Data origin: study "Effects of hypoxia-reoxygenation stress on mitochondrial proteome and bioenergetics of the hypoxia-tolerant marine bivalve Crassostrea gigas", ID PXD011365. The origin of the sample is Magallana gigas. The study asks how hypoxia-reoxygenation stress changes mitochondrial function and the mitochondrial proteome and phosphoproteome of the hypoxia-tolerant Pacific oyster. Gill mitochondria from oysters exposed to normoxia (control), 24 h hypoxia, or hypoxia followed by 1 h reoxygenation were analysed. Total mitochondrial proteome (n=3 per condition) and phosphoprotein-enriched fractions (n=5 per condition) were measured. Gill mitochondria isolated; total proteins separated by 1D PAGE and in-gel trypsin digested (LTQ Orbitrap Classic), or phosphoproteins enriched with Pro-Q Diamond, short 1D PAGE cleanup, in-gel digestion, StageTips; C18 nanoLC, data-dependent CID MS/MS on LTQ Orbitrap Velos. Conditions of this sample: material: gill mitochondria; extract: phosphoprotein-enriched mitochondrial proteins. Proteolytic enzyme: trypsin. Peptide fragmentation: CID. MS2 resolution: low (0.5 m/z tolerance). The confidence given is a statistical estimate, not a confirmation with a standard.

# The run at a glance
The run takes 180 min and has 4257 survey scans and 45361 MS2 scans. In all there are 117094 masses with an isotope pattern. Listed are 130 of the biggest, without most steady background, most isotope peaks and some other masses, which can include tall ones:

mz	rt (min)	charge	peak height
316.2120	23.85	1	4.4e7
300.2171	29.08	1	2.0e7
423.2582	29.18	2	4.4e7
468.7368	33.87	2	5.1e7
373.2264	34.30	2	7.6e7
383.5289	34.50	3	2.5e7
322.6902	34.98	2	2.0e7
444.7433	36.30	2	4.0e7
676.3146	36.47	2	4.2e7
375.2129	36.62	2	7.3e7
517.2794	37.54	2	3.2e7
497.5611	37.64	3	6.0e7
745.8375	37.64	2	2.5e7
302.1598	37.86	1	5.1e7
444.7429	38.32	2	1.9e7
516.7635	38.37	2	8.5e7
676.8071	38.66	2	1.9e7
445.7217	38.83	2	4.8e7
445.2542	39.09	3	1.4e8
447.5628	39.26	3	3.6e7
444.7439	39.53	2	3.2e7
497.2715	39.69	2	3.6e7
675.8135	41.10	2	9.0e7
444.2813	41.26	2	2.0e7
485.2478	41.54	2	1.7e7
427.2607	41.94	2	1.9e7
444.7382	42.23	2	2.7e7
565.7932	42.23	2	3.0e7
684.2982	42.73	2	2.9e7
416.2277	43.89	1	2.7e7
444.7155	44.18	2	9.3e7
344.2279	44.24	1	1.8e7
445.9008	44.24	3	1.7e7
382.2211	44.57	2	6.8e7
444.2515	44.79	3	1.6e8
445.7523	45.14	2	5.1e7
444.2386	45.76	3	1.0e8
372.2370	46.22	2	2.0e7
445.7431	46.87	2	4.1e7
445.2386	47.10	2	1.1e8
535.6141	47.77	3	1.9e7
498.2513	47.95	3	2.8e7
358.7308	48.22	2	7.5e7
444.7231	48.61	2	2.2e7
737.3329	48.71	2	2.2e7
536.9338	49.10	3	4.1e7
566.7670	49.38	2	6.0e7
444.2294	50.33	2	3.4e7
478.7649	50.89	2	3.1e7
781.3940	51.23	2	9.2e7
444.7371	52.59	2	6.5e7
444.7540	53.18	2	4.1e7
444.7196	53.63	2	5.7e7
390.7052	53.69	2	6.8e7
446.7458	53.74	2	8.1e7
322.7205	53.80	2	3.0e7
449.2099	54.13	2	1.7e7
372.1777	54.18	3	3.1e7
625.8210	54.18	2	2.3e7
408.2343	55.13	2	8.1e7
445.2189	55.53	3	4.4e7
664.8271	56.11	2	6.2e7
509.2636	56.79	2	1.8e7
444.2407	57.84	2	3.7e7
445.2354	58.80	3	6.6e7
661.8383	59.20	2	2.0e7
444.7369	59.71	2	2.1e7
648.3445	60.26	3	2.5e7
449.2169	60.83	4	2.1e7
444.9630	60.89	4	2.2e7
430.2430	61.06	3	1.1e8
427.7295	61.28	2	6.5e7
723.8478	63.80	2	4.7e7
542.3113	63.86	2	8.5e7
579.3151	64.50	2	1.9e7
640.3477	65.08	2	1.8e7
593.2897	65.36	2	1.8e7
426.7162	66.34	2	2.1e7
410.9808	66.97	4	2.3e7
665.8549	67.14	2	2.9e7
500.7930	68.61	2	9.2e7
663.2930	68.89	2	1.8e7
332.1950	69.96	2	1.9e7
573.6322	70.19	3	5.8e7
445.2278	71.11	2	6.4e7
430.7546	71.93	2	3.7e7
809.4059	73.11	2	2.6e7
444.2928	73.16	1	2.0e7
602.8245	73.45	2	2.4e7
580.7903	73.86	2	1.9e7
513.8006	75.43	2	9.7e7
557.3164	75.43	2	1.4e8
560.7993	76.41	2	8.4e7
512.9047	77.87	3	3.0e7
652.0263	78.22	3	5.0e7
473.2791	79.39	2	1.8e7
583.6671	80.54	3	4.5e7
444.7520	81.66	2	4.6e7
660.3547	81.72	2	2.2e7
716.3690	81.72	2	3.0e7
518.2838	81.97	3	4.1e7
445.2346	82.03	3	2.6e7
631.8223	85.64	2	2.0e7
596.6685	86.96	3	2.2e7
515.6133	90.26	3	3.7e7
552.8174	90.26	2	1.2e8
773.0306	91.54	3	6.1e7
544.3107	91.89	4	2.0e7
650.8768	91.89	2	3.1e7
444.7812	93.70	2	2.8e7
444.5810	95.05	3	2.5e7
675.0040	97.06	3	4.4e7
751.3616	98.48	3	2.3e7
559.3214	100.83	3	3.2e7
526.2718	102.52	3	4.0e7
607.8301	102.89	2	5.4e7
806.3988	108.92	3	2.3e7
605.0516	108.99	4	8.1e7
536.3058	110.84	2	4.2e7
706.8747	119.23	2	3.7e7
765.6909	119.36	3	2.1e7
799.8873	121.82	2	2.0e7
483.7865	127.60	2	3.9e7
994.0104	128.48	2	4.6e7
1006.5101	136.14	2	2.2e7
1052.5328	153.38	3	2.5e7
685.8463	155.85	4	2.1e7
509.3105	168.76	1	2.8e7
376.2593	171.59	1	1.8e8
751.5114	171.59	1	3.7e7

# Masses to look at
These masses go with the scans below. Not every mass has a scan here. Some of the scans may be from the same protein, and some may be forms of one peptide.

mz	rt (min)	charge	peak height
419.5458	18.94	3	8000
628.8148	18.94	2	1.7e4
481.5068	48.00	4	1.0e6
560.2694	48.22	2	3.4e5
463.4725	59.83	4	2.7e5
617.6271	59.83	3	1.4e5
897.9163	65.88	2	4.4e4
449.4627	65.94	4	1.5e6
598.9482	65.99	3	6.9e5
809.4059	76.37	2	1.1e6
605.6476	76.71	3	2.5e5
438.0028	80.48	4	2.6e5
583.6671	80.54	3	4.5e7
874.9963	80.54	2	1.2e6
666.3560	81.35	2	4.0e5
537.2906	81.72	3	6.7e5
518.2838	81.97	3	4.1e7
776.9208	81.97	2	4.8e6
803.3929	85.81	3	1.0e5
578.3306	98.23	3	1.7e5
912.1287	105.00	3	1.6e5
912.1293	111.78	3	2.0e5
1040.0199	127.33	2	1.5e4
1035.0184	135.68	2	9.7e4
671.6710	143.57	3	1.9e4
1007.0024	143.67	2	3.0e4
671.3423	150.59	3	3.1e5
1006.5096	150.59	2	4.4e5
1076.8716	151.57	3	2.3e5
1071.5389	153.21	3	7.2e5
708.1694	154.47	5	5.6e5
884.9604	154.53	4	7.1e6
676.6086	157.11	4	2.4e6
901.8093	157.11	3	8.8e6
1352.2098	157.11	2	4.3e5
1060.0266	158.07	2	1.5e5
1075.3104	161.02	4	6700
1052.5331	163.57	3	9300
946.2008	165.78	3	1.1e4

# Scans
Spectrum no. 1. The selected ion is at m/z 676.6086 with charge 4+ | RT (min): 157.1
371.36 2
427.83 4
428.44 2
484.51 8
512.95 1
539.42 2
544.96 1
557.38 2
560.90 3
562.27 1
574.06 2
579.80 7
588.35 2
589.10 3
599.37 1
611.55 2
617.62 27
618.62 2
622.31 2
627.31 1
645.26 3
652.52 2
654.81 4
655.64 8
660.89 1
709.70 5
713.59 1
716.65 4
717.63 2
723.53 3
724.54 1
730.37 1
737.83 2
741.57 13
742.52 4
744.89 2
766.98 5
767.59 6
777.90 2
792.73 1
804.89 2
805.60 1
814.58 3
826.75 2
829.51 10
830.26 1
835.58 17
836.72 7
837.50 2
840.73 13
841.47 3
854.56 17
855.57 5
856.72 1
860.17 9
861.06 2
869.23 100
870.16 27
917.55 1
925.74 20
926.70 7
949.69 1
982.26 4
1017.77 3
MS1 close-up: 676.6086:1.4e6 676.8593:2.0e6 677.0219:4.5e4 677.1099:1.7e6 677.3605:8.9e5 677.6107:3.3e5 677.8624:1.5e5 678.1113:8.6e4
Sequence: SLQDIIAILGM(ox)DELSEEDKLTVVR (0.99)
Ions assigned: 484.51 [b9(2+)], 588.35 [y10(2+)], 617.62 [y16(3+)], 741.57 [b7], 742.52 [b7+i], 766.98 [y13(2+)], 840.73 [y14(2+)], 854.56 [b8], 855.57 [b8+i], 860.17 [y15-H2O(2+)], 869.23 [y15(2+)], 925.74 [y16(2+)], 982.26 [y17(2+)], 1017.77 [y18(2+)]

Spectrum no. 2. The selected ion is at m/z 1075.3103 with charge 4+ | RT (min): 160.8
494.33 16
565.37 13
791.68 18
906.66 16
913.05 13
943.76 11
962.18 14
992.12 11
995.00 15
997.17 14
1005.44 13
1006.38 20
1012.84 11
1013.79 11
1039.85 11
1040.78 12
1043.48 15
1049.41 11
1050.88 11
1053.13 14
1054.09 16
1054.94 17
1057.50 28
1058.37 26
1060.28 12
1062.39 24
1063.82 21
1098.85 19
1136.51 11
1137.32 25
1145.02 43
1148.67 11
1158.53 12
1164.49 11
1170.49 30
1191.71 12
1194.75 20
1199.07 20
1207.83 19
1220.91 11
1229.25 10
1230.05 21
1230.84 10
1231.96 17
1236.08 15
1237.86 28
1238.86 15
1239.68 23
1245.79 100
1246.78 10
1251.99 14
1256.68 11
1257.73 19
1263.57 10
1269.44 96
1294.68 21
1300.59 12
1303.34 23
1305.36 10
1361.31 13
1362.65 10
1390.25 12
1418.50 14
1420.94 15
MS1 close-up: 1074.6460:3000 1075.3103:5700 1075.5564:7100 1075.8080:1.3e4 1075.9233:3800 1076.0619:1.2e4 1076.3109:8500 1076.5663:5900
Sequence: none found

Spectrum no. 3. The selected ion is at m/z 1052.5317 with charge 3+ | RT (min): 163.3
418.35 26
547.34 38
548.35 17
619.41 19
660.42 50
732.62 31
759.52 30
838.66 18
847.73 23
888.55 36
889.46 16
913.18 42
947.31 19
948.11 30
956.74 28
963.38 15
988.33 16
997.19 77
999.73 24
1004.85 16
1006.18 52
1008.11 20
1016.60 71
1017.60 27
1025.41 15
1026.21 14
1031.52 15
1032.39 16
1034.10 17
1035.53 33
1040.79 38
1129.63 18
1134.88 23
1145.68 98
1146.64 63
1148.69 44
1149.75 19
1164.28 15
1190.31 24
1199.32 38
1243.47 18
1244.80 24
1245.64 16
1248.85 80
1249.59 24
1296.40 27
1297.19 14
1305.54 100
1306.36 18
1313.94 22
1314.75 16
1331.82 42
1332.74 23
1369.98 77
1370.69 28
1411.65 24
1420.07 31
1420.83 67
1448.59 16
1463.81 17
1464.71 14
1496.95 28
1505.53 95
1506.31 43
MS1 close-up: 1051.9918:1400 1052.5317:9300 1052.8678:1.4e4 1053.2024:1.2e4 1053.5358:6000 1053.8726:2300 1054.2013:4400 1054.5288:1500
Sequence: TDTVLPIHAEAPAFTEMSVEQEVLETGIK (0.99)
Ions assigned: 418.35 [y4], 547.34 [y5], 548.35 [y5+i], 660.42 [y6], 732.62 [b14(2+)], 759.52 [y7], 838.66 [b16-H2O(2+) or y15-NH3(2+)], 847.73 [b16(2+)], 888.55 [y8], 889.46 [y8+i], 913.18 [b17(2+)], 956.74 [b18(2+)], 997.19 [b19-H2O(2+)], 1004.85 [y18(2+)], 1006.18 [b19(2+)], 1016.60 [y9], 1017.60 [y9+i], 1134.88 [b21(2+)], 1145.68 [y10], 1146.64 [y10+i], 1148.69 [b11], 1149.75 [b11+i], 1190.31 [b22-H2O(2+)], 1199.32 [b22(2+)], 1244.80 [y11], 1248.85 [b23(2+)], 1296.40 [b24-H2O(2+)], 1305.54 [b24(2+)], 1313.94 [y24(2+)], 1331.82 [y12], 1332.74 [y12+i], 1369.98 [b25(2+)], 1370.69 [y25(2+)], 1420.07 [y26(2+) or b26(2+)], 1448.59 [b27(2+)], 1463.81 [b14], 1464.71 [b14+i], 1505.53 [b28(2+)]

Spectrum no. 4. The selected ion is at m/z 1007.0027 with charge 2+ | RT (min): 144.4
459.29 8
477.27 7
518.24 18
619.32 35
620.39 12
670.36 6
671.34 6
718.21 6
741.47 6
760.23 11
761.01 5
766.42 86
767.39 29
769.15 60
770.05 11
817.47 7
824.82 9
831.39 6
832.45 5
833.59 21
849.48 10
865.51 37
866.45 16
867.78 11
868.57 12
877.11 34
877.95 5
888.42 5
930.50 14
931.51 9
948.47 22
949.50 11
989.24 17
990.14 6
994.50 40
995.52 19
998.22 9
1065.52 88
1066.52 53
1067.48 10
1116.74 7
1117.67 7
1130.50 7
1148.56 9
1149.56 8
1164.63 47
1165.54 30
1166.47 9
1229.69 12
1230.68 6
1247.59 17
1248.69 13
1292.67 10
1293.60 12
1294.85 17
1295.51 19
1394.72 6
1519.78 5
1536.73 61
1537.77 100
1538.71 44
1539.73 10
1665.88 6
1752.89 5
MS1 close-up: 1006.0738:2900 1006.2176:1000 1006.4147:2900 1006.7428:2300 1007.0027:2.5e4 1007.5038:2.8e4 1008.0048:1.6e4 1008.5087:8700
Sequence: FLSQ(deam)PFQVAEVFTGQEGK (0.75); or FLSQPFQ(deam)VAEVFTGQEGK (0.25)
The peaks do not settle the modification site.
Ions assigned (best match): 459.29 [b4-H2O], 477.27 [b4], 518.24 [y5], 619.32 [y6], 620.39 [y6+i], 766.42 [y7], 767.39 [y7+i], 769.15 [y14(2+)], 831.39 [b7-H2O], 833.59 [y15(2+)], 849.48 [b7], 865.51 [y8], 866.45 [y8+i], 877.11 [y16(2+)], 930.50 [b8-H2O], 948.47 [b8], 949.50 [b8+i], 994.50 [y9], 995.52 [y9+i], 998.22 [parent-H2O(2+)], 1065.52 [y10], 1066.52 [y10+i], 1130.50 [b10-H2O], 1148.56 [b10], 1149.56 [b10+i], 1164.63 [y11], 1165.54 [y11+i], 1229.69 [b11-H2O], 1247.59 [b11], 1248.69 [b11+i], 1292.67 [y12], 1394.72 [b12], 1519.78 [y14-NH3], 1536.73 [y14], 1665.88 [y15], 1752.89 [y16]

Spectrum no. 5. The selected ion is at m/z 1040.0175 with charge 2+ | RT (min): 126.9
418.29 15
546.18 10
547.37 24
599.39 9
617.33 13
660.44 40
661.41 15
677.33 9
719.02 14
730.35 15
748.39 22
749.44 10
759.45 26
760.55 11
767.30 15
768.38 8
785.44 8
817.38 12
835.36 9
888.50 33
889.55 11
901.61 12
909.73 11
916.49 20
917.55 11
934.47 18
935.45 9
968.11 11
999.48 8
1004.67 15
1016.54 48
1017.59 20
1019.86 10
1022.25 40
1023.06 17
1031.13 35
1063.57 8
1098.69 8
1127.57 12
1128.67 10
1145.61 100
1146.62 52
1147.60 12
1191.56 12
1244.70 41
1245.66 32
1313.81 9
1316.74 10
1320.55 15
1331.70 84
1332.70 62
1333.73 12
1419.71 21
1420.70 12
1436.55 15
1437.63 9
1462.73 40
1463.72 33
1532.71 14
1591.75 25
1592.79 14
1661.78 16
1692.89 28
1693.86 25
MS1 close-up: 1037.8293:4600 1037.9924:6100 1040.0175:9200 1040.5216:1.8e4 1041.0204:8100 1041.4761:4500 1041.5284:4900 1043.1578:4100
Against scan 3, this peptide measures about 1076.55 Da lighter. Shared peaks include scan 3's y6, y7, y8, y9, y10, y11, y12 and y18(2+).
Sequence: APAFTEMSVEQEVLETGIK (0.99)
Ions assigned: 418.29 [y4], 547.37 [y5], 617.33 [b6], 660.44 [y6], 661.41 [y6+i], 730.35 [b7-H2O], 748.39 [b7], 749.44 [b7+i], 759.45 [y7], 760.55 [y7+i], 817.38 [b8-H2O], 835.36 [b8], 888.50 [y8], 889.55 [y8+i], 916.49 [b9-H2O], 917.55 [b9-H2O+i], 934.47 [b9], 935.45 [b9+i], 1004.67 [y18(2+)], 1016.54 [y9], 1017.59 [y9+i], 1031.13 [parent-H2O(2+)], 1063.57 [b10], 1127.57 [y10-H2O], 1128.67 [y10-H2O+i], 1145.61 [y10], 1146.62 [y10+i], 1191.56 [b11], 1244.70 [y11], 1245.66 [y11+i], 1320.55 [b12], 1331.70 [y12], 1332.70 [y12+i], 1419.71 [b13], 1420.70 [b13+i], 1462.73 [y13], 1463.72 [y13+i], 1532.71 [b14], 1591.75 [y14], 1592.79 [y14+i], 1661.78 [b15], 1692.89 [y15], 1693.86 [y15+i]

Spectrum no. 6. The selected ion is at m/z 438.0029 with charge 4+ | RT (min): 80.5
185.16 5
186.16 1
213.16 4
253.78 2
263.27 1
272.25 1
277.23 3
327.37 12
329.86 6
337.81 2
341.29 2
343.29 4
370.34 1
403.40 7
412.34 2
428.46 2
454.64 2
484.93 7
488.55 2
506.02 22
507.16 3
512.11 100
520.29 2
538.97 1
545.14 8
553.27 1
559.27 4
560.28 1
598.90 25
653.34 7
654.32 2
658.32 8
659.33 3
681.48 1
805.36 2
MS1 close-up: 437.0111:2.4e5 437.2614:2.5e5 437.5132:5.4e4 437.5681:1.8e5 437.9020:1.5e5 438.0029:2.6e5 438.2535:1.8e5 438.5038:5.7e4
Sequence: IINVIGEPIDERGPVK (0.90)
Ions assigned: 506.02 [y9(2+)], 598.90 [y11(2+)]

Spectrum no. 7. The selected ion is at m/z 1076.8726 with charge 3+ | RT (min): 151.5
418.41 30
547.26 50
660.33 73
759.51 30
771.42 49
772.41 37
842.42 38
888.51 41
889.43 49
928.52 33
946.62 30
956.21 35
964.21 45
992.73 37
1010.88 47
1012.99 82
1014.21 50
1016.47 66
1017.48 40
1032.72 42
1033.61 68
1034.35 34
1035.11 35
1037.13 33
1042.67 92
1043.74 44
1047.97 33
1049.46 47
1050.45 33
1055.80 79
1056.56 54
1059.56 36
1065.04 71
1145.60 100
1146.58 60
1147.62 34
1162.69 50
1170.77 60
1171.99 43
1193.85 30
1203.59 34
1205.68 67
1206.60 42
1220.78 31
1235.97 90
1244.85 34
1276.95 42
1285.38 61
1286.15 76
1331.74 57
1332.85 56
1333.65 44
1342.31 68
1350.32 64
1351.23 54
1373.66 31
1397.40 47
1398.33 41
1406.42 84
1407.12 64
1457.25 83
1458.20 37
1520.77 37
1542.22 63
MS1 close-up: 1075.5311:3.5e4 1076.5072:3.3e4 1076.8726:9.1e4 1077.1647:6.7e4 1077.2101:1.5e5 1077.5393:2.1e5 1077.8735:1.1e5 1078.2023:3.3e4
Relative to scan 3, this peptide measures about 73.02 Da heavier. Recurring here: scan 3's y4, y5, y6, y7, y8, y9, y10 and y12. Shifted by that mass, divided by the ion's charge: scan 3's b19(2+) to 1042.67, b22(2+) to 1235.97, b23(2+) to 1285.38, b25(2+) to 1406.42, b28(2+) to 1542.22.
Sequence: TDTVLPIH(cam)AEAPAFTEM(ox)SVEQEVLETGIK (0.55); or TDTVLPIHAE(cam)APAFTEM(ox)SVEQEVLETGIK (0.15)
The peaks do not settle the modification site.
Ions assigned (best match): 418.41 [y4], 547.26 [y5], 660.33 [y6], 759.51 [y7], 888.51 [y8], 928.52 [y16(2+)], 964.21 [y17(2+)], 1012.99 [y18(2+)], 1016.47 [y9], 1017.48 [y9+i], 1042.67 [b19(2+)], 1047.97 [y19(2+)], 1145.60 [y10], 1146.58 [y10+i], 1205.68 [b11], 1206.60 [b11+i], 1235.97 [b22(2+)], 1244.85 [y11 or y22(2+)], 1285.38 [b23(2+)], 1331.74 [y12], 1332.85 [y12+i], 1350.32 [y24(2+)], 1373.66 [b13], 1406.42 [b25(2+)], 1407.12 [y25(2+)], 1520.77 [b14], 1542.22 [b28(2+)]

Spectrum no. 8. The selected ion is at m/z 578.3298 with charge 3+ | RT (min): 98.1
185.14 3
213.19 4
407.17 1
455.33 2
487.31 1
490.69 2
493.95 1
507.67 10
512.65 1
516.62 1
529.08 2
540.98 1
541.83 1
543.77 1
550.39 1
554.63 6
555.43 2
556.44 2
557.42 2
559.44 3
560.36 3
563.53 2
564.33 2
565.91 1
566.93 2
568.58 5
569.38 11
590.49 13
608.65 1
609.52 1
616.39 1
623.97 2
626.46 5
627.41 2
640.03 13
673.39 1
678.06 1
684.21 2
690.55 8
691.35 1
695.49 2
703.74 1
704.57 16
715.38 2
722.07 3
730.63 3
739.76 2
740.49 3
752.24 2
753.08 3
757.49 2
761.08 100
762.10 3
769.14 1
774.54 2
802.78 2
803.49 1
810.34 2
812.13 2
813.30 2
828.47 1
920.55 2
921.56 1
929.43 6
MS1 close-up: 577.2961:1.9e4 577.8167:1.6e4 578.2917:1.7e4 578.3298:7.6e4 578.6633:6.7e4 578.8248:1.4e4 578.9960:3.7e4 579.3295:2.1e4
Sequence: LVLEVAQH(cam)LGENVVR (0.70)
Ions assigned: 185.14 [a2], 213.19 [b2], 490.69 [y8(2+)], 507.67 [y13(3+)], 559.44 [b10(2+)], 590.49 [y10(2+)], 640.03 [y11(2+)], 704.57 [y12(2+)], 730.63 [b13(2+)], 761.08 [y13(2+)]

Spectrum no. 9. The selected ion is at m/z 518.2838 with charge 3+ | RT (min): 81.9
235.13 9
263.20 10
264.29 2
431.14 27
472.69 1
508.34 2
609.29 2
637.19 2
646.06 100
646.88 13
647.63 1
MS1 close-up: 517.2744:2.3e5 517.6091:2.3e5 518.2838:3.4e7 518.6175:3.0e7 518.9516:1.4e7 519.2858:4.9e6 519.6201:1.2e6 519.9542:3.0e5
Sequence: YVPLKETITGFER (0.90)
Ions assigned: 235.13 [a2], 263.20 [b2], 431.14 [y11(3+)], 508.34 [y4], 609.29 [y5], 646.06 [y11(2+)]

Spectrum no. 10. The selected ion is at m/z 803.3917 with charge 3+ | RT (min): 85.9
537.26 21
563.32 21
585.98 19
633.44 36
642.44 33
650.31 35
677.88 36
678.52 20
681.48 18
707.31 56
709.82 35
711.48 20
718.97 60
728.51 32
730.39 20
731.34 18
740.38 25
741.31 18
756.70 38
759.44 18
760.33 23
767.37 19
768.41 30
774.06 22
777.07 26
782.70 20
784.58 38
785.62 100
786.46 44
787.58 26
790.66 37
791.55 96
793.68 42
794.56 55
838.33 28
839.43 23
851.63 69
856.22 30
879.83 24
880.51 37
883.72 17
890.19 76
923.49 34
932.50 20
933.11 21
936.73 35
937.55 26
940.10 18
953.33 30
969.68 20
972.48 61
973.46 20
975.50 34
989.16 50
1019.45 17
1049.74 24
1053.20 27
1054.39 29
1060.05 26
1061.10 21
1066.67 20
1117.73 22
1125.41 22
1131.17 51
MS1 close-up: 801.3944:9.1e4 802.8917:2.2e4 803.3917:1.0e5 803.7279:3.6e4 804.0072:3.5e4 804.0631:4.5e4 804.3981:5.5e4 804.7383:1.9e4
Sequence: RIPSAVGYQPTLATDMGSMQER (0.99)
Ions assigned: 563.32 [y4], 585.98 [b11(2+)], 642.44 [b12(2+)], 650.31 [y5], 677.88 [b13(2+)], 681.48 [b7], 707.31 [y6], 718.97 [y13(2+)], 728.51 [b14(2+)], 777.07 [b15-H2O(2+)], 838.33 [y7], 851.63 [b16(2+)], 923.49 [b18(2+)], 953.33 [y8], 972.48 [b9], 973.46 [b9+i], 989.16 [b19(2+)], 1053.20 [b20(2+)], 1054.39 [y9], 1117.73 [b21(2+) or y21-H2O(2+)], 1125.41 [y10]

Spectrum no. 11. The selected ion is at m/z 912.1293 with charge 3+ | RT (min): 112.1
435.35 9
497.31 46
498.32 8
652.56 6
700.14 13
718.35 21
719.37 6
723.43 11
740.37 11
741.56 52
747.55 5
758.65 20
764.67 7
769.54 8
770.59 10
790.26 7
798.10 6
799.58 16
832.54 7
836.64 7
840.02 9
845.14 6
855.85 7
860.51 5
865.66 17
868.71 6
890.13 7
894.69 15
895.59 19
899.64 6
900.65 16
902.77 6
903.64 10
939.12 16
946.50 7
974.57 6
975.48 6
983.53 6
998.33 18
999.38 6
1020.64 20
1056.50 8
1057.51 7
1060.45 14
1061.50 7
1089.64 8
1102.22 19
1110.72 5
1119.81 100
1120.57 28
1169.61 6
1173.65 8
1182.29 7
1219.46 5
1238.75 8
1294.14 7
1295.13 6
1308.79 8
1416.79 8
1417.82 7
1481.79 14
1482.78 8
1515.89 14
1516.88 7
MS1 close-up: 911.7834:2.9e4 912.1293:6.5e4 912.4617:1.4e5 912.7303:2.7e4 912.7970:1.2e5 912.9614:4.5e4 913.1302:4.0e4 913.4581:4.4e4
Sequence: VISLTD(cam)DTSKVSLVYGQMNEPPGAR (0.15); or VISLTDD(cam)TSKVSLVYGQMNEPPGAR (0.15); or VISLTDDTSK(cam)VSLVYGQMNEPPGAR (0.10)
The peaks do not settle the modification site.
Ions assigned (best match): 497.31 [y5], 498.32 [y5+i], 652.56 [b12(2+)], 700.14 [b13-H2O(2+)], 723.43 [y7-NH3], 740.37 [y7], 758.65 [b14(2+)], 840.02 [b15(2+)], 868.71 [b16(2+)], 998.33 [b18(2+)], 1056.50 [y10], 1089.64 [a10], 1102.22 [y20-H2O(2+)], 1119.81 [b20(2+)], 1219.46 [y11], 1416.79 [b13], 1417.82 [b13+i], 1515.89 [b14], 1516.88 [b14+i]

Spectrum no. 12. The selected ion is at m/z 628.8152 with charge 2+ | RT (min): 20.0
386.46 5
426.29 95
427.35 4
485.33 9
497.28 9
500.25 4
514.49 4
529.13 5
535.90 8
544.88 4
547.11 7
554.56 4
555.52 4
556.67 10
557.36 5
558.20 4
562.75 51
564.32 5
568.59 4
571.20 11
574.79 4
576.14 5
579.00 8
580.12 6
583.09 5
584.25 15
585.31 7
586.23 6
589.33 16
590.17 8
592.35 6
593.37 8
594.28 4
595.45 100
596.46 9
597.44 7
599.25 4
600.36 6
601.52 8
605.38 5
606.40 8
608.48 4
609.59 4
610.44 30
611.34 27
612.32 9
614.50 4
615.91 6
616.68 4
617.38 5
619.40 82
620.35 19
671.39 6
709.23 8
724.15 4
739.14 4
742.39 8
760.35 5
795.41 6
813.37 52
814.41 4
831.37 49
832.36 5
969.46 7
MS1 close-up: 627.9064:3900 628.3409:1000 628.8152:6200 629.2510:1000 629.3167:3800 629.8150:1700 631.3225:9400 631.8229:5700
Sequence: ATAEAAASSAPPGR (0.99)
Ions assigned: 426.29 [y4], 427.35 [y4+i], 497.28 [y5 or b6-H2O], 584.25 [y6], 585.31 [y6+i], 619.40 [parent-H2O(2+)], 671.39 [y7], 760.35 [b9], 795.41 [y9-H2O], 813.37 [y9], 814.41 [y9+i], 831.37 [b10], 832.36 [b10+i]

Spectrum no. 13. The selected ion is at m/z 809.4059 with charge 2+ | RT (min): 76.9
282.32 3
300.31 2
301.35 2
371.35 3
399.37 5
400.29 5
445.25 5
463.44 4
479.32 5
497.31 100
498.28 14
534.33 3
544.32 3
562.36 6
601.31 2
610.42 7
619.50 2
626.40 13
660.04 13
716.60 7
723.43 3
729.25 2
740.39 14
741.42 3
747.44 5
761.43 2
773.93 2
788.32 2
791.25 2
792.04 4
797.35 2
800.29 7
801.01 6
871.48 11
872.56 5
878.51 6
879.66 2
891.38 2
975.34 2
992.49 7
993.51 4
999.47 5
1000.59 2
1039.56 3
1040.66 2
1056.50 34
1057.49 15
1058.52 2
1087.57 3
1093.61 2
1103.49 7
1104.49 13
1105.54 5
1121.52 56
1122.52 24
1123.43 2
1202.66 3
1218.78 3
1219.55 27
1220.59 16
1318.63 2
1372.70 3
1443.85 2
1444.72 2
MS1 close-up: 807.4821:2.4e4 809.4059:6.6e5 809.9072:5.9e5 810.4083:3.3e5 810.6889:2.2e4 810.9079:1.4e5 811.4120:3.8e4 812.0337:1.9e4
Sequence: VSLVYGQMNEPPGAR (0.99)
Ions assigned: 282.32 [b3-H2O], 300.31 [b3], 371.35 [a4], 399.37 [b4], 400.29 [y4], 479.32 [y5-H2O], 497.31 [y5], 498.28 [y5+i], 534.33 [a5], 544.32 [b5-H2O], 562.36 [b5], 610.42 [y11(2+)], 619.50 [b6], 626.40 [y6], 660.04 [y12(2+)], 716.60 [y13(2+)], 723.43 [y7-NH3], 740.39 [y7], 741.42 [y7+i], 747.44 [b7], 871.48 [y8], 872.56 [y8+i], 878.51 [b8], 879.66 [b8+i], 992.49 [b9], 993.51 [b9+i], 999.47 [y9], 1000.59 [y9+i], 1039.56 [y10-NH3], 1040.66 [y10-NH3+i], 1056.50 [y10], 1057.49 [y10+i], 1103.49 [b10-H2O], 1104.49 [b10-NH3], 1105.54 [b10-NH3+i], 1121.52 [b10], 1122.52 [b10+i], 1219.55 [y11], 1220.59 [y11+i], 1318.63 [y12], 1372.70 [b13], 1443.85 [b14], 1444.72 [b14+i]

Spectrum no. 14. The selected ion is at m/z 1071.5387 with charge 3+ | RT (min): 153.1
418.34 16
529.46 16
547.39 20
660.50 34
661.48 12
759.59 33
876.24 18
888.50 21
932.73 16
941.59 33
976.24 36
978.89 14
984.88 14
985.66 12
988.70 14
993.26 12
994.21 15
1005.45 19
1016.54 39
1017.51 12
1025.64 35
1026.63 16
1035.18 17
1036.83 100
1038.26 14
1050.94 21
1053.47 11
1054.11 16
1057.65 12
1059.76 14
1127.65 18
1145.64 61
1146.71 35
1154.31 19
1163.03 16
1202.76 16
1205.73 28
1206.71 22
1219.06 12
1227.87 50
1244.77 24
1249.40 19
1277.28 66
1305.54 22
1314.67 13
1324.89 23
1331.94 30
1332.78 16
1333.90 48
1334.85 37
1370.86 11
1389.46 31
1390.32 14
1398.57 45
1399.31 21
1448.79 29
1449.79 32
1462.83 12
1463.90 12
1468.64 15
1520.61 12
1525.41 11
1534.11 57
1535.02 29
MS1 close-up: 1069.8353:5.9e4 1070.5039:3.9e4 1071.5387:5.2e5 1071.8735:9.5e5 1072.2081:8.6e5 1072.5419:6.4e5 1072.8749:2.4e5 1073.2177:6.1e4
Against scan 3, this peptide measures about 57.02 Da heavier. The peaks in common include scan 3's y5, y6, y7, y8, y9, y10, y11 and y12. Moved by the same mass, divided by the ion's charge: scan 3's b11 to 1205.73, b16(2+) to 876.24, b17(2+) to 941.59, b21(2+) to 1163.03, b22(2+) to 1227.87.
Sequence: TDTVLPIH(cam)AEAPAFTEMSVEQEVLETGIK (0.55); or TDTVLPIHAE(cam)APAFTEMSVEQEVLETGIK (0.05); or TD(cam)TVLPIHAEAPAFTEMSVEQEVLETGIK (0.05)
The peaks do not settle the modification site.
Ions assigned (best match): 418.34 [y4], 529.46 [y5-H2O], 547.39 [y5], 660.50 [y6], 661.48 [y6+i], 759.59 [y7], 876.24 [b16(2+)], 888.50 [y8], 932.73 [b17-H2O(2+)], 941.59 [b17(2+)], 976.24 [b18-H2O(2+)], 1016.54 [y9], 1017.51 [y9+i], 1025.64 [b19-H2O(2+)], 1038.26 [y28(3+)], 1127.65 [y10-H2O], 1145.64 [y10], 1146.71 [y10+i], 1154.31 [b21-H2O(2+)], 1163.03 [b21(2+)], 1205.73 [b11], 1206.71 [b11+i], 1227.87 [b22(2+)], 1244.77 [y11], 1277.28 [b23(2+)], 1324.89 [b24-H2O(2+)], 1331.94 [y12], 1332.78 [y12+i], 1333.90 [b24(2+)], 1389.46 [b25-H2O(2+)], 1398.57 [b25(2+) or y25(2+)], 1462.83 [y13], 1463.90 [y13+i], 1534.11 [b28(2+)]

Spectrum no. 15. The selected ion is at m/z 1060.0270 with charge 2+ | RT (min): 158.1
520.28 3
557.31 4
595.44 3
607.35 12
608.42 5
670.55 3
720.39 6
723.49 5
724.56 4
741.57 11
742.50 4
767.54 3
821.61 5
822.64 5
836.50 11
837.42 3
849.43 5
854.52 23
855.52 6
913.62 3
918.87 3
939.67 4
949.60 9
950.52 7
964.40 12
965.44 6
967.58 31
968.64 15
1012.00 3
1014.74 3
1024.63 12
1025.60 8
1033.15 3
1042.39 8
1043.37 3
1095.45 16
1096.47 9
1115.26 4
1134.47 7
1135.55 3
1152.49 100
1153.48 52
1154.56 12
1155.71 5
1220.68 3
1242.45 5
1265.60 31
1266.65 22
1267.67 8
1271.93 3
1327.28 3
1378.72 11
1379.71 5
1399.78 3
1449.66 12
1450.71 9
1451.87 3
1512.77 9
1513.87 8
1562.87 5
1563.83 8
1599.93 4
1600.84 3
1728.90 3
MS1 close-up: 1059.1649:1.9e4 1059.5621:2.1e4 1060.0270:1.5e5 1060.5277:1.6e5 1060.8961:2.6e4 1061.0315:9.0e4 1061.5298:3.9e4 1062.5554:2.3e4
Sequence: SLQDIIAILGMDELSEEDK (0.99)
Ions assigned: 520.28 [y4], 557.31 [b5], 607.35 [y5], 608.42 [y5+i], 720.39 [y6], 723.49 [b7-H2O], 741.57 [b7], 742.50 [b7+i], 836.50 [b8-H2O], 849.43 [y7], 854.52 [b8], 855.52 [b8+i], 939.67 [a9], 949.60 [b9-H2O], 964.40 [y8], 965.44 [y8+i], 967.58 [b9], 968.64 [b9+i], 1024.63 [b10], 1025.60 [b10+i], 1095.45 [y9], 1096.47 [y9+i], 1134.47 [y10-H2O], 1152.49 [y10], 1153.48 [y10+i], 1155.71 [b11], 1265.60 [y11], 1266.65 [y11+i], 1378.72 [y12], 1379.71 [y12+i], 1399.78 [b13], 1449.66 [y13], 1450.71 [y13+i], 1512.77 [b14], 1513.87 [b14+i], 1562.87 [y14], 1599.93 [b15], 1600.84 [b15+i], 1728.90 [b16]

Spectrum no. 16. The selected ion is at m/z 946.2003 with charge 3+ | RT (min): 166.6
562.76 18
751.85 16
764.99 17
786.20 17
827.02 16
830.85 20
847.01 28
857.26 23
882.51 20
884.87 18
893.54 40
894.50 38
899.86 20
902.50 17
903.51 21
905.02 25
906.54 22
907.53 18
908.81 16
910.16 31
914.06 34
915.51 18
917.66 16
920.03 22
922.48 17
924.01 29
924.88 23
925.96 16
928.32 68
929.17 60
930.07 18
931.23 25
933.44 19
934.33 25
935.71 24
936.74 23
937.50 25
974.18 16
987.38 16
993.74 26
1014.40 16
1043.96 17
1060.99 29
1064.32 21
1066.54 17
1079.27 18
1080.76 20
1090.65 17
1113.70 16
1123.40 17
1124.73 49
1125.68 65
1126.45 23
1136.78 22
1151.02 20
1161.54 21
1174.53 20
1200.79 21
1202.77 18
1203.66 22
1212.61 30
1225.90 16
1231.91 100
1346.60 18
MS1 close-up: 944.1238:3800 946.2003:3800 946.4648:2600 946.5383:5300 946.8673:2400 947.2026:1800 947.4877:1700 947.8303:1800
Sequence: VVAVIGAVVDVQFDDALPQILNALEVK picked at isotope +1 (0.25)
Ions assigned: 882.51 [y8-NH3], 905.02 [b18(2+)], 1064.32 [y19(2+)], 1113.70 [y20(2+)], 1124.73 [y10]

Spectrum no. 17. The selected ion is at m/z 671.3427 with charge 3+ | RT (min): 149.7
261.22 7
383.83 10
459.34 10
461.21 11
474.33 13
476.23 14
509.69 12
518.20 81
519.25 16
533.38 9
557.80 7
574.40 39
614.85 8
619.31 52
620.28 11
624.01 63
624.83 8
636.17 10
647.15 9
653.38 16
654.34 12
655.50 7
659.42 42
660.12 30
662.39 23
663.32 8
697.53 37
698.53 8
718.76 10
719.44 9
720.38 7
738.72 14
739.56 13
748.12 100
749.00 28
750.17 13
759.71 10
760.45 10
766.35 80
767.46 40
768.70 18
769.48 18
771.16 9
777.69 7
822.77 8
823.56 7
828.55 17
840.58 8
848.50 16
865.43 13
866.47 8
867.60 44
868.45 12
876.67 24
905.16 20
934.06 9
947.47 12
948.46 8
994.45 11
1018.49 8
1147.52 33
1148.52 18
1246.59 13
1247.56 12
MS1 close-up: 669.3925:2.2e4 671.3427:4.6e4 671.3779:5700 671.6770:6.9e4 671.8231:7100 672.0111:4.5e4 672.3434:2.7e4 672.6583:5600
Sequence: FLSQPFQVAEVFTGQEGK (0.99)
Ions assigned: 261.22 [b2], 383.83 [y7(2+)], 461.21 [y4], 476.23 [b4], 509.69 [b9(2+)], 518.20 [y5], 519.25 [y5+i], 533.38 [y10(2+)], 574.40 [b10(2+)], 614.85 [b11-H2O(2+)], 619.31 [y6], 620.28 [y6+i], 624.01 [b11(2+)], 647.15 [y12(2+)], 697.53 [b12(2+)], 748.12 [b13(2+)], 766.35 [y7], 767.46 [y7+i], 840.58 [b15(2+)], 848.50 [b7], 865.43 [y8], 866.47 [y8+i], 867.60 [y16-H2O(2+)], 876.67 [y16(2+)], 905.16 [b16(2+)], 947.47 [b8], 948.46 [b8+i], 994.45 [y9], 1018.49 [b9], 1147.52 [b10], 1148.52 [b10+i], 1246.59 [b11], 1247.56 [b11+i]

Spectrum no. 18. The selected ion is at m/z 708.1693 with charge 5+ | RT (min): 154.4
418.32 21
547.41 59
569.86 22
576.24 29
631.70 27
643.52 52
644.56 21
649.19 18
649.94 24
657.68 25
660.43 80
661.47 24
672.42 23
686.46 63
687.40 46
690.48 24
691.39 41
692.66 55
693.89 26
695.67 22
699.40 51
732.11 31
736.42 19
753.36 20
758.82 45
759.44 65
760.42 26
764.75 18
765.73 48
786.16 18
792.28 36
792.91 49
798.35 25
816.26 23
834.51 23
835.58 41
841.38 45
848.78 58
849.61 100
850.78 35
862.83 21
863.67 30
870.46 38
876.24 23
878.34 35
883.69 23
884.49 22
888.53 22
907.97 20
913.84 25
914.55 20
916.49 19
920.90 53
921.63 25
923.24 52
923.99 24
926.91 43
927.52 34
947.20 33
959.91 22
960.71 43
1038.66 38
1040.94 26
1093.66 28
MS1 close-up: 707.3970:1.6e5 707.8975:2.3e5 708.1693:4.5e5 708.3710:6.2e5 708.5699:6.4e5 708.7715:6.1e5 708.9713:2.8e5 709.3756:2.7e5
Compared with scan 3, the neutral mass is about 381.24 Da heavier. Shared peaks include scan 3's y4, y5, y6, y7 and y8. Moved by the same mass, divided by the ion's charge: scan 3's b14(2+) to 923.24 (b18(2+) here).
Sequence: GPVKTDTVLPIHAEAPAFTEMSVEQEVLETGIK (0.99)
Ions assigned: 418.32 [y4], 547.41 [y5], 660.43 [y6], 661.47 [y6+i], 692.66 [b20(3+)], 699.40 [b7], 759.44 [y7], 760.42 [y7+i], 798.35 [b8 or b23(3+)], 841.38 [b24(3+)], 849.61 [b17(2+)], 888.53 [y8], 920.90 [y16(2+)], 923.24 [b18(2+)]

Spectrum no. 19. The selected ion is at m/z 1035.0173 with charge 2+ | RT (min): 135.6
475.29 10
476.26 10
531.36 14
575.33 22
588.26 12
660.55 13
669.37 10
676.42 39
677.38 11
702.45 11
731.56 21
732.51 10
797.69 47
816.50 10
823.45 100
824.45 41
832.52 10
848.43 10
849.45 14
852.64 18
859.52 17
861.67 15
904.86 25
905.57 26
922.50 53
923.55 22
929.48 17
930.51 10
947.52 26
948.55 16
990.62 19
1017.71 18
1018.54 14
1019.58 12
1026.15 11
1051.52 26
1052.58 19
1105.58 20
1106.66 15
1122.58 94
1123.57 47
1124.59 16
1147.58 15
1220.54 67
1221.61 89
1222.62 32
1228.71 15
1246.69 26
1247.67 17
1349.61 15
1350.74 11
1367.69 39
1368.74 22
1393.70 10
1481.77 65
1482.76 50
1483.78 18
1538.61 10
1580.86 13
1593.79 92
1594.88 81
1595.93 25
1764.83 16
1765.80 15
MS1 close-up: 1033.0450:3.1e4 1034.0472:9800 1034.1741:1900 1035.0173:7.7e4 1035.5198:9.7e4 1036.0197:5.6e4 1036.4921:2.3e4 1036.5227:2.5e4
Against scan 17, this peptide measures about 57.01 Da heavier. Recurring here: that scan's b4, b7, b8, b10 and b11. Shifted by that mass: that scan's y5 to 575.33, y6 to 676.42, y7 to 823.45, y8 to 922.50, y9 to 1051.52.
Sequence: FLSQPFQVAEVFTGQE(cam)GK (0.65); or FLSQPFQVAEVFTGQEGK(cam) (0.05)
The peaks do not settle the modification site.
Ions assigned (best match): 476.26 [b4], 575.33 [y5], 676.42 [y6], 677.38 [y6+i], 702.45 [b6-H2O], 797.69 [y14(2+)], 823.45 [y7], 824.45 [y7+i], 848.43 [b7], 852.64 [y15-H2O(2+)], 861.67 [y15(2+)], 922.50 [y8], 923.55 [y8+i], 929.48 [b8-H2O], 947.52 [b8], 948.55 [b8+i], 990.62 [a9], 1026.15 [parent-H2O(2+)], 1051.52 [y9], 1052.58 [y9+i], 1105.58 [y10-NH3], 1106.66 [y10-NH3+i], 1122.58 [y10], 1123.57 [y10+i], 1147.58 [b10], 1221.61 [y11], 1222.62 [y11+i], 1228.71 [b11-H2O], 1246.69 [b11], 1247.67 [b11+i], 1349.61 [y12], 1350.74 [y12+i], 1393.70 [b12], 1593.79 [y14], 1594.88 [y14+i]

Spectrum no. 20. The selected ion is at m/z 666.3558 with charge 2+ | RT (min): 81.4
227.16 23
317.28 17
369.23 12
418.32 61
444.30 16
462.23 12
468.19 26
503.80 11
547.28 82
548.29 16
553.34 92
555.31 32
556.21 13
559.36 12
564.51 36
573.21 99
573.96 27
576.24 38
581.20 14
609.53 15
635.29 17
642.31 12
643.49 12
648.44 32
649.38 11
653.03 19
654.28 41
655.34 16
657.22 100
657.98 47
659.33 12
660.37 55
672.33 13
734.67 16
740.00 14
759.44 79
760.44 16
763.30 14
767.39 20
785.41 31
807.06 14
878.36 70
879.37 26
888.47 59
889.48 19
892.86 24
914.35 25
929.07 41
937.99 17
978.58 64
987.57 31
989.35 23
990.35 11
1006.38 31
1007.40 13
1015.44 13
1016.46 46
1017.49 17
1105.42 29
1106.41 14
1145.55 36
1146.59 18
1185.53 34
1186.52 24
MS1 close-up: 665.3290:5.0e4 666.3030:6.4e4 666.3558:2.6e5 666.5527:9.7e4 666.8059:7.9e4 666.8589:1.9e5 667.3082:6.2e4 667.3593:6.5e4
Compared with scan 5, the neutral mass is about 747.32 Da lighter. The peaks in common include scan 5's y4, y5, y6, y7, y8, y9 and y10. Shifted by that mass: scan 5's b11 to 444.30 (b4 here), b12 to 573.21 (b5 here), b13 to 672.33 (b6 here), b14 to 785.41 (b7 here), b15 to 914.35 (b8 here).
Sequence: SVEQEVLETGIK (0.99)
Ions assigned: 317.28 [y3], 418.32 [y4], 444.30 [b4], 547.28 [y5], 548.29 [y5+i], 555.31 [b5-H2O], 573.21 [b5], 642.31 [y6-H2O], 654.28 [b6-H2O], 655.34 [b6-H2O+i], 657.22 [parent-H2O(2+)], 660.37 [y6], 672.33 [b6], 759.44 [y7], 760.44 [y7+i], 767.39 [b7-H2O], 785.41 [b7], 888.47 [y8], 889.48 [y8+i], 914.35 [b8], 1015.44 [b9], 1016.46 [y9], 1017.49 [y9+i], 1145.55 [y10], 1146.59 [y10+i], 1185.53 [b11], 1186.52 [b11+i]

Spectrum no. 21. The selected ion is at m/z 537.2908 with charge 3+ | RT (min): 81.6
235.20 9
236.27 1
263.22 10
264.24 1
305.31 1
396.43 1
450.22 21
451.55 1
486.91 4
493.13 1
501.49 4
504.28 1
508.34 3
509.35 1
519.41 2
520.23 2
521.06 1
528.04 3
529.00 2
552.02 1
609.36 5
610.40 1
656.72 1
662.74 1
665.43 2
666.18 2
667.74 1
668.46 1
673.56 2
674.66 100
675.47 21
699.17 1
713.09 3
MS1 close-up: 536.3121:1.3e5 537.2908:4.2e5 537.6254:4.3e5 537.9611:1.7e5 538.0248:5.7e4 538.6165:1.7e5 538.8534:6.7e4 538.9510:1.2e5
Sequence: YVPLKE(cam)TITGFER (0.20); or YVPLK(cam)ETITGFER (0.15)
The peaks do not settle the modification site.
Ions assigned (best match): 235.20 [a2], 263.22 [b2], 450.22 [y11(3+)], 501.49 [b8(2+)], 508.34 [y4], 609.36 [y5], 610.40 [y5+i], 674.66 [y11(2+)]

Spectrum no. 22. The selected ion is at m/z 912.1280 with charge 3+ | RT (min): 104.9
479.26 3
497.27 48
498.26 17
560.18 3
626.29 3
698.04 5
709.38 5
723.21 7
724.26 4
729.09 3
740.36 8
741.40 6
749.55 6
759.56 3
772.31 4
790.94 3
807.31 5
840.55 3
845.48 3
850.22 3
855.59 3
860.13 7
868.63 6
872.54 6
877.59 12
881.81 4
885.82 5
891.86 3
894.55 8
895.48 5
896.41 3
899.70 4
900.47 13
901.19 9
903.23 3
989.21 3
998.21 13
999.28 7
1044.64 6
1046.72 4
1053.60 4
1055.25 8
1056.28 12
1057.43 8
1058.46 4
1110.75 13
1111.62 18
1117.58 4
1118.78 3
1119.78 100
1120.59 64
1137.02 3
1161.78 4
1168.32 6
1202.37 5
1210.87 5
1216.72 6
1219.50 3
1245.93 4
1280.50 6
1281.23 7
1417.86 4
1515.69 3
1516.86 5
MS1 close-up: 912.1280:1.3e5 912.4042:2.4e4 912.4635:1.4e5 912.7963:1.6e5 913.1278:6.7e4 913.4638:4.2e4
Sequence: VISLTDDTSK(cam)VSLVYGQMNEPPGAR (0.35); or VISLTDD(cam)TSKVSLVYGQMNEPPGAR (0.30); or VISLTD(cam)DTSKVSLVYGQMNEPPGAR (0.05)
The peaks do not settle the modification site.
Ions assigned (best match): 479.26 [y5-H2O], 497.27 [y5], 498.26 [y5+i], 626.29 [y6], 740.36 [y7], 845.48 [b8], 868.63 [b16(2+)], 998.21 [b18(2+)], 1053.60 [y19(2+)], 1055.25 [b19(2+)], 1056.28 [y10], 1057.43 [y10+i], 1110.75 [b20-H2O(2+) or y20(2+)], 1117.58 [b10], 1118.78 [b10+i], 1119.78 [b20(2+)], 1161.78 [y21(2+)], 1219.50 [y11], 1515.69 [b14]

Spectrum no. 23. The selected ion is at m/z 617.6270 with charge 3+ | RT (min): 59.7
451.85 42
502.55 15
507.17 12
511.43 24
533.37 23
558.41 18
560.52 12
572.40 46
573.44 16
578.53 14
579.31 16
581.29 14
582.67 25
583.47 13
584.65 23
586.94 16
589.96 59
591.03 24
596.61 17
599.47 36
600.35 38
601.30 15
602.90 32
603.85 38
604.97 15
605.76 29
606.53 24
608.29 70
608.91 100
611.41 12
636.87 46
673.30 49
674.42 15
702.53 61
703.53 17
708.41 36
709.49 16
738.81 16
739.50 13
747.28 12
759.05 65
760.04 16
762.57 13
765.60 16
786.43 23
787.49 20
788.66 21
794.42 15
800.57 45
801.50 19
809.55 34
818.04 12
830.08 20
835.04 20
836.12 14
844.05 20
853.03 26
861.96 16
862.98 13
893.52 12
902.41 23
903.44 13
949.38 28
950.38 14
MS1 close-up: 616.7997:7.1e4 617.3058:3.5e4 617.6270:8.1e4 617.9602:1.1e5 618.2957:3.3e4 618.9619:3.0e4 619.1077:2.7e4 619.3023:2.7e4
Sequence: TREGNDLYH(cam)EMITSK (0.85)
Ions assigned: 451.85 [y7(2+)], 533.37 [y8(2+)], 558.41 [b5], 572.40 [b9(2+)], 579.31 [y5], 589.96 [y9(2+)], 636.87 [b10(2+)], 673.30 [b6], 674.42 [b6+i], 702.53 [b11(2+)], 708.41 [y6], 709.49 [y6+i], 759.05 [b12(2+)], 786.43 [b7], 809.55 [b13(2+)], 853.03 [b14(2+)], 902.41 [y7], 903.44 [y7+i], 949.38 [b8], 950.38 [b8+i]

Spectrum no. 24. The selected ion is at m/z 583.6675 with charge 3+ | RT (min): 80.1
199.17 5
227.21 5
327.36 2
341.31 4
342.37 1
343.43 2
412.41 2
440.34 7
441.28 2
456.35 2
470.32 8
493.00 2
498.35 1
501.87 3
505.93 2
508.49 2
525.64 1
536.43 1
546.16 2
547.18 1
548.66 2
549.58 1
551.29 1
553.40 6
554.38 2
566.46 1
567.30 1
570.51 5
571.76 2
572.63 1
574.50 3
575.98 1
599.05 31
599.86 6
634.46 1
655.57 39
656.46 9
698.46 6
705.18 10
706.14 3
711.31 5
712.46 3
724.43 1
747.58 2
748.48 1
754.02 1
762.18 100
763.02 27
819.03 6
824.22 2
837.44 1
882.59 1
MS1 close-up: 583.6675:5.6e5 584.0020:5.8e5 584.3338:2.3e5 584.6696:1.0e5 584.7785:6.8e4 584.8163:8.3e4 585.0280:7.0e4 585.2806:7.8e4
Sequence: IINVIGEPIDERGPVK (0.90)
Ions assigned: 199.17 [a2], 227.21 [b2], 341.31 [b3], 440.34 [b4], 441.28 [b4+i], 470.32 [y13(3+)], 505.93 [y9(2+)], 508.49 [y14(3+)], 546.16 [y15(3+)], 553.40 [b5], 554.38 [b5+i], 570.51 [y10(2+)], 599.05 [y11(2+)], 655.57 [y12(2+)], 705.18 [y13(2+)], 762.18 [y14(2+)]

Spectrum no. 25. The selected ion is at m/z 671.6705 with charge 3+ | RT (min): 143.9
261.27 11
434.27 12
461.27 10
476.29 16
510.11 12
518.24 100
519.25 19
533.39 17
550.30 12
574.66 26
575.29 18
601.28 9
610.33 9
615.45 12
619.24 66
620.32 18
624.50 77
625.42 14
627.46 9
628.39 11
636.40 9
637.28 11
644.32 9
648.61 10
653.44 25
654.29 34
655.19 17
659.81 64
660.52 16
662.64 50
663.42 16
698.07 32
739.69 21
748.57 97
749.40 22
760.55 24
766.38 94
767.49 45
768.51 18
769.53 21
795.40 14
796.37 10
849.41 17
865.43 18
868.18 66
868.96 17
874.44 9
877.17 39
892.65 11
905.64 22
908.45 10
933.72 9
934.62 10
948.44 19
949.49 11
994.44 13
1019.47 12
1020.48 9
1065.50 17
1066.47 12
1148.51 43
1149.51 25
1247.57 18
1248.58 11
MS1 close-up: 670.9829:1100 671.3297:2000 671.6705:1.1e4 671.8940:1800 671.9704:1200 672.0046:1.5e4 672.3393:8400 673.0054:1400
Compared with scan 17, this peptide measures about 0.98 Da heavier. Shared peaks include that scan's b16(2+), y4, y5, y6, y7, y8, y9 and y10(2+).
Sequence: FLSQPFQ(deam)VAEVFTGQEGK (0.95)
Ions assigned: 261.27 [b2], 461.27 [y4], 476.29 [b4], 518.24 [y5], 519.25 [y5+i], 533.39 [y10(2+)], 574.66 [b10(2+)], 601.28 [y6-H2O], 615.45 [b11-H2O(2+)], 619.24 [y6], 620.32 [y6+i], 624.50 [b11(2+)], 698.07 [b12(2+)], 748.57 [b13(2+)], 766.38 [y7], 767.49 [y7+i], 769.53 [y14(2+)], 849.41 [b7], 865.43 [y8], 877.17 [y16(2+)], 905.64 [b16(2+)], 948.44 [b8], 949.49 [b8+i], 994.44 [y9], 1019.47 [b9], 1020.48 [b9+i], 1065.50 [y10], 1066.47 [y10+i], 1148.51 [b10], 1149.51 [b10+i], 1247.57 [b11], 1248.58 [b11+i]

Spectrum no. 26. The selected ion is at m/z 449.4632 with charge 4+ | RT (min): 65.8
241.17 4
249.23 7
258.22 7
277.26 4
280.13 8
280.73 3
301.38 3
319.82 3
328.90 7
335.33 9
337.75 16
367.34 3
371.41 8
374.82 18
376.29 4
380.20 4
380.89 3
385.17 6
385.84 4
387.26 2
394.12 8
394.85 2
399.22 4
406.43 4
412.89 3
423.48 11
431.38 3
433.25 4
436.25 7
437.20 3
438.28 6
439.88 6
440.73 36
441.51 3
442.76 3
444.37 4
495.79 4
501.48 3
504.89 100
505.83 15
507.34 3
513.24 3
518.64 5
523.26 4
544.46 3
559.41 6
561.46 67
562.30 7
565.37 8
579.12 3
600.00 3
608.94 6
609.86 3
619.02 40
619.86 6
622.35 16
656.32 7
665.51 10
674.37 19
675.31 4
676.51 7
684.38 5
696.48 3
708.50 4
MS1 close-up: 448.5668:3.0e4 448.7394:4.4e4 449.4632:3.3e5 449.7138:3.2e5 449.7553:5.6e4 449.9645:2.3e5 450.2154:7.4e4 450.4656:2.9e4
Against scan 23, the neutral mass is about 56.04 Da lighter. Recurring here: scan 23's y6. Moved by the same mass, divided by the ion's charge: that scan's y7(2+) to 423.48, y8(2+) to 504.89, y9(2+) to 561.46.
Sequence: TREGN(deam)DLYHEMITSK (0.98)
Ions assigned: 258.22 [b2], 335.33 [y3], 337.75 [b6(2+)], 374.82 [y9(3+)], 387.26 [b3], 423.48 [y7(2+)], 444.37 [b4], 504.89 [y8(2+)], 559.41 [b5], 561.46 [y9(2+)], 619.02 [y10(2+)], 665.51 [b11-H2O(2+)], 674.37 [b6 or b11(2+)], 708.50 [y6]

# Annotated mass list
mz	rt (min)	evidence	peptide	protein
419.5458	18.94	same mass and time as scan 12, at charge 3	ATAEAAASSAPPGR	ATP synthase subunit beta (A0A8W8M9U1)
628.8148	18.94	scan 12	ATAEAAASSAPPGR	ATP synthase subunit beta (A0A8W8M9U1)
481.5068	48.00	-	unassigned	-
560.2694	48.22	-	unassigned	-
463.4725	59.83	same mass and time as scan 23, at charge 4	TREGNDLYH(cam)EMITSK	ATP synthase subunit beta (A0A8W8M9U1)
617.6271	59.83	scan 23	TREGNDLYH(cam)EMITSK	ATP synthase subunit beta (A0A8W8M9U1)
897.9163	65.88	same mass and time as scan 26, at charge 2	TREGN(deam)DLYHEMITSK	ATP synthase subunit beta (A0A8W8M9U1)
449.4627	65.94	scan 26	TREGN(deam)DLYHEMITSK	ATP synthase subunit beta (A0A8W8M9U1)
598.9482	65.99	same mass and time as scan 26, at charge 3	TREGN(deam)DLYHEMITSK	ATP synthase subunit beta (A0A8W8M9U1)
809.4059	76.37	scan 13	VSLVYGQMNEPPGAR	ATP synthase subunit beta (A0A8W8M9U1)
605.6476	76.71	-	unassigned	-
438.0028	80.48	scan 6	IINVIGEPIDERGPVK	ATP synthase subunit beta (A0A8W8M9U1)
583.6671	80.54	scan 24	IINVIGEPIDERGPVK	ATP synthase subunit beta (A0A8W8M9U1)
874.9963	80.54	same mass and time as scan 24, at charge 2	IINVIGEPIDERGPVK	ATP synthase subunit beta (A0A8W8M9U1)
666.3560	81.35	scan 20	SVEQEVLETGIK	ATP synthase subunit beta (A0A8W8M9U1)
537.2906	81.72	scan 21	YVPLKE(cam)TITGFER (only a guess)	ATP synthase subunit beta (A0A8W8M9U1), if the peptide is right
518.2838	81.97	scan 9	YVPLKETITGFER	ATP synthase subunit beta (A0A8W8M9U1)
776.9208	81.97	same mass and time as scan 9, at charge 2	YVPLKETITGFER	ATP synthase subunit beta (A0A8W8M9U1)
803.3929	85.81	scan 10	RIPSAVGYQPTLATDMGSMQER	ATP synthase subunit beta (A0A8W8M9U1)
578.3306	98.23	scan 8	LVLEVAQH(cam)LGENVVR (uncertain)	ATP synthase subunit beta (A0A8W8M9U1), if the peptide is right
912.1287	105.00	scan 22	VISLTDDTSK(cam)VSLVYGQMNEPPGAR (only a guess)	ATP synthase subunit beta (A0A8W8M9U1), if the peptide is right
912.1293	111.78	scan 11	VISLTD(cam)DTSKVSLVYGQMNEPPGAR (only a guess)	ATP synthase subunit beta (A0A8W8M9U1), if the peptide is right
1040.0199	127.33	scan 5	APAFTEMSVEQEVLETGIK	ATP synthase subunit beta (A0A8W8M9U1)
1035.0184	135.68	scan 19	FLSQPFQVAEVFTGQE(cam)GK (uncertain)	ATP synthase subunit beta (A0A8W8M9U1), if the peptide is right
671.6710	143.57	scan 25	FLSQPFQ(deam)VAEVFTGQEGK	ATP synthase subunit beta (A0A8W8M9U1)
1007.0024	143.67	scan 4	FLSQ(deam)PFQVAEVFTGQEGK (site uncertain)	ATP synthase subunit beta (A0A8W8M9U1)
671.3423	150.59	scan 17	FLSQPFQVAEVFTGQEGK	ATP synthase subunit beta (A0A8W8M9U1)
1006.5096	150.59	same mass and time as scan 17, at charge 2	FLSQPFQVAEVFTGQEGK	ATP synthase subunit beta (A0A8W8M9U1)
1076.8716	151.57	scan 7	TDTVLPIH(cam)AEAPAFTEM(ox)SVEQEVLETGIK (uncertain)	ATP synthase subunit beta (A0A8W8M9U1), if the peptide is right
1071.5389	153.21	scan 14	TDTVLPIH(cam)AEAPAFTEMSVEQEVLETGIK (uncertain)	ATP synthase subunit beta (A0A8W8M9U1), if the peptide is right
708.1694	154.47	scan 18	GPVKTDTVLPIHAEAPAFTEMSVEQEVLETGIK	ATP synthase subunit beta (A0A8W8M9U1)
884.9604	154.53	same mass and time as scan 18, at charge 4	GPVKTDTVLPIHAEAPAFTEMSVEQEVLETGIK	ATP synthase subunit beta (A0A8W8M9U1)
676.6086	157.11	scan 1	SLQDIIAILGM(ox)DELSEEDKLTVVR	ATP synthase subunit beta (A0A8W8M9U1)
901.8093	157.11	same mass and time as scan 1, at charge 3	SLQDIIAILGM(ox)DELSEEDKLTVVR	ATP synthase subunit beta (A0A8W8M9U1)
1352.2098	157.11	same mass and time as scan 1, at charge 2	SLQDIIAILGM(ox)DELSEEDKLTVVR	ATP synthase subunit beta (A0A8W8M9U1)
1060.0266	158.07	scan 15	SLQDIIAILGMDELSEEDK	ATP synthase subunit beta (A0A8W8M9U1)
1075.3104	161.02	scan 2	unassigned	-
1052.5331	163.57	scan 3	TDTVLPIHAEAPAFTEMSVEQEVLETGIK	ATP synthase subunit beta (A0A8W8M9U1)
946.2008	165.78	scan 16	VVAVIGAVVDVQFDDALPQILNALEVK picked at isotope +1 (only a guess)	ATP synthase subunit beta (A0A8W8M9U1), if the peptide is right

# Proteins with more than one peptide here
- Scans 1, 3, 4, 5, 6, 9, 10, 12, 13, 15, 17, 18, 20, 23, 24, 25 and 26: 13 peptides of ATP synthase subunit beta (A0A8W8M9U1, Magallana gigas). These scans cover residues 47-60, 142-186, 238-252, 263-277, 322-343, 431-454 and 461-491 of its 526 residues. Scans 7, 8, 11, 14, 16, 19, 21 and 22 may belong here too.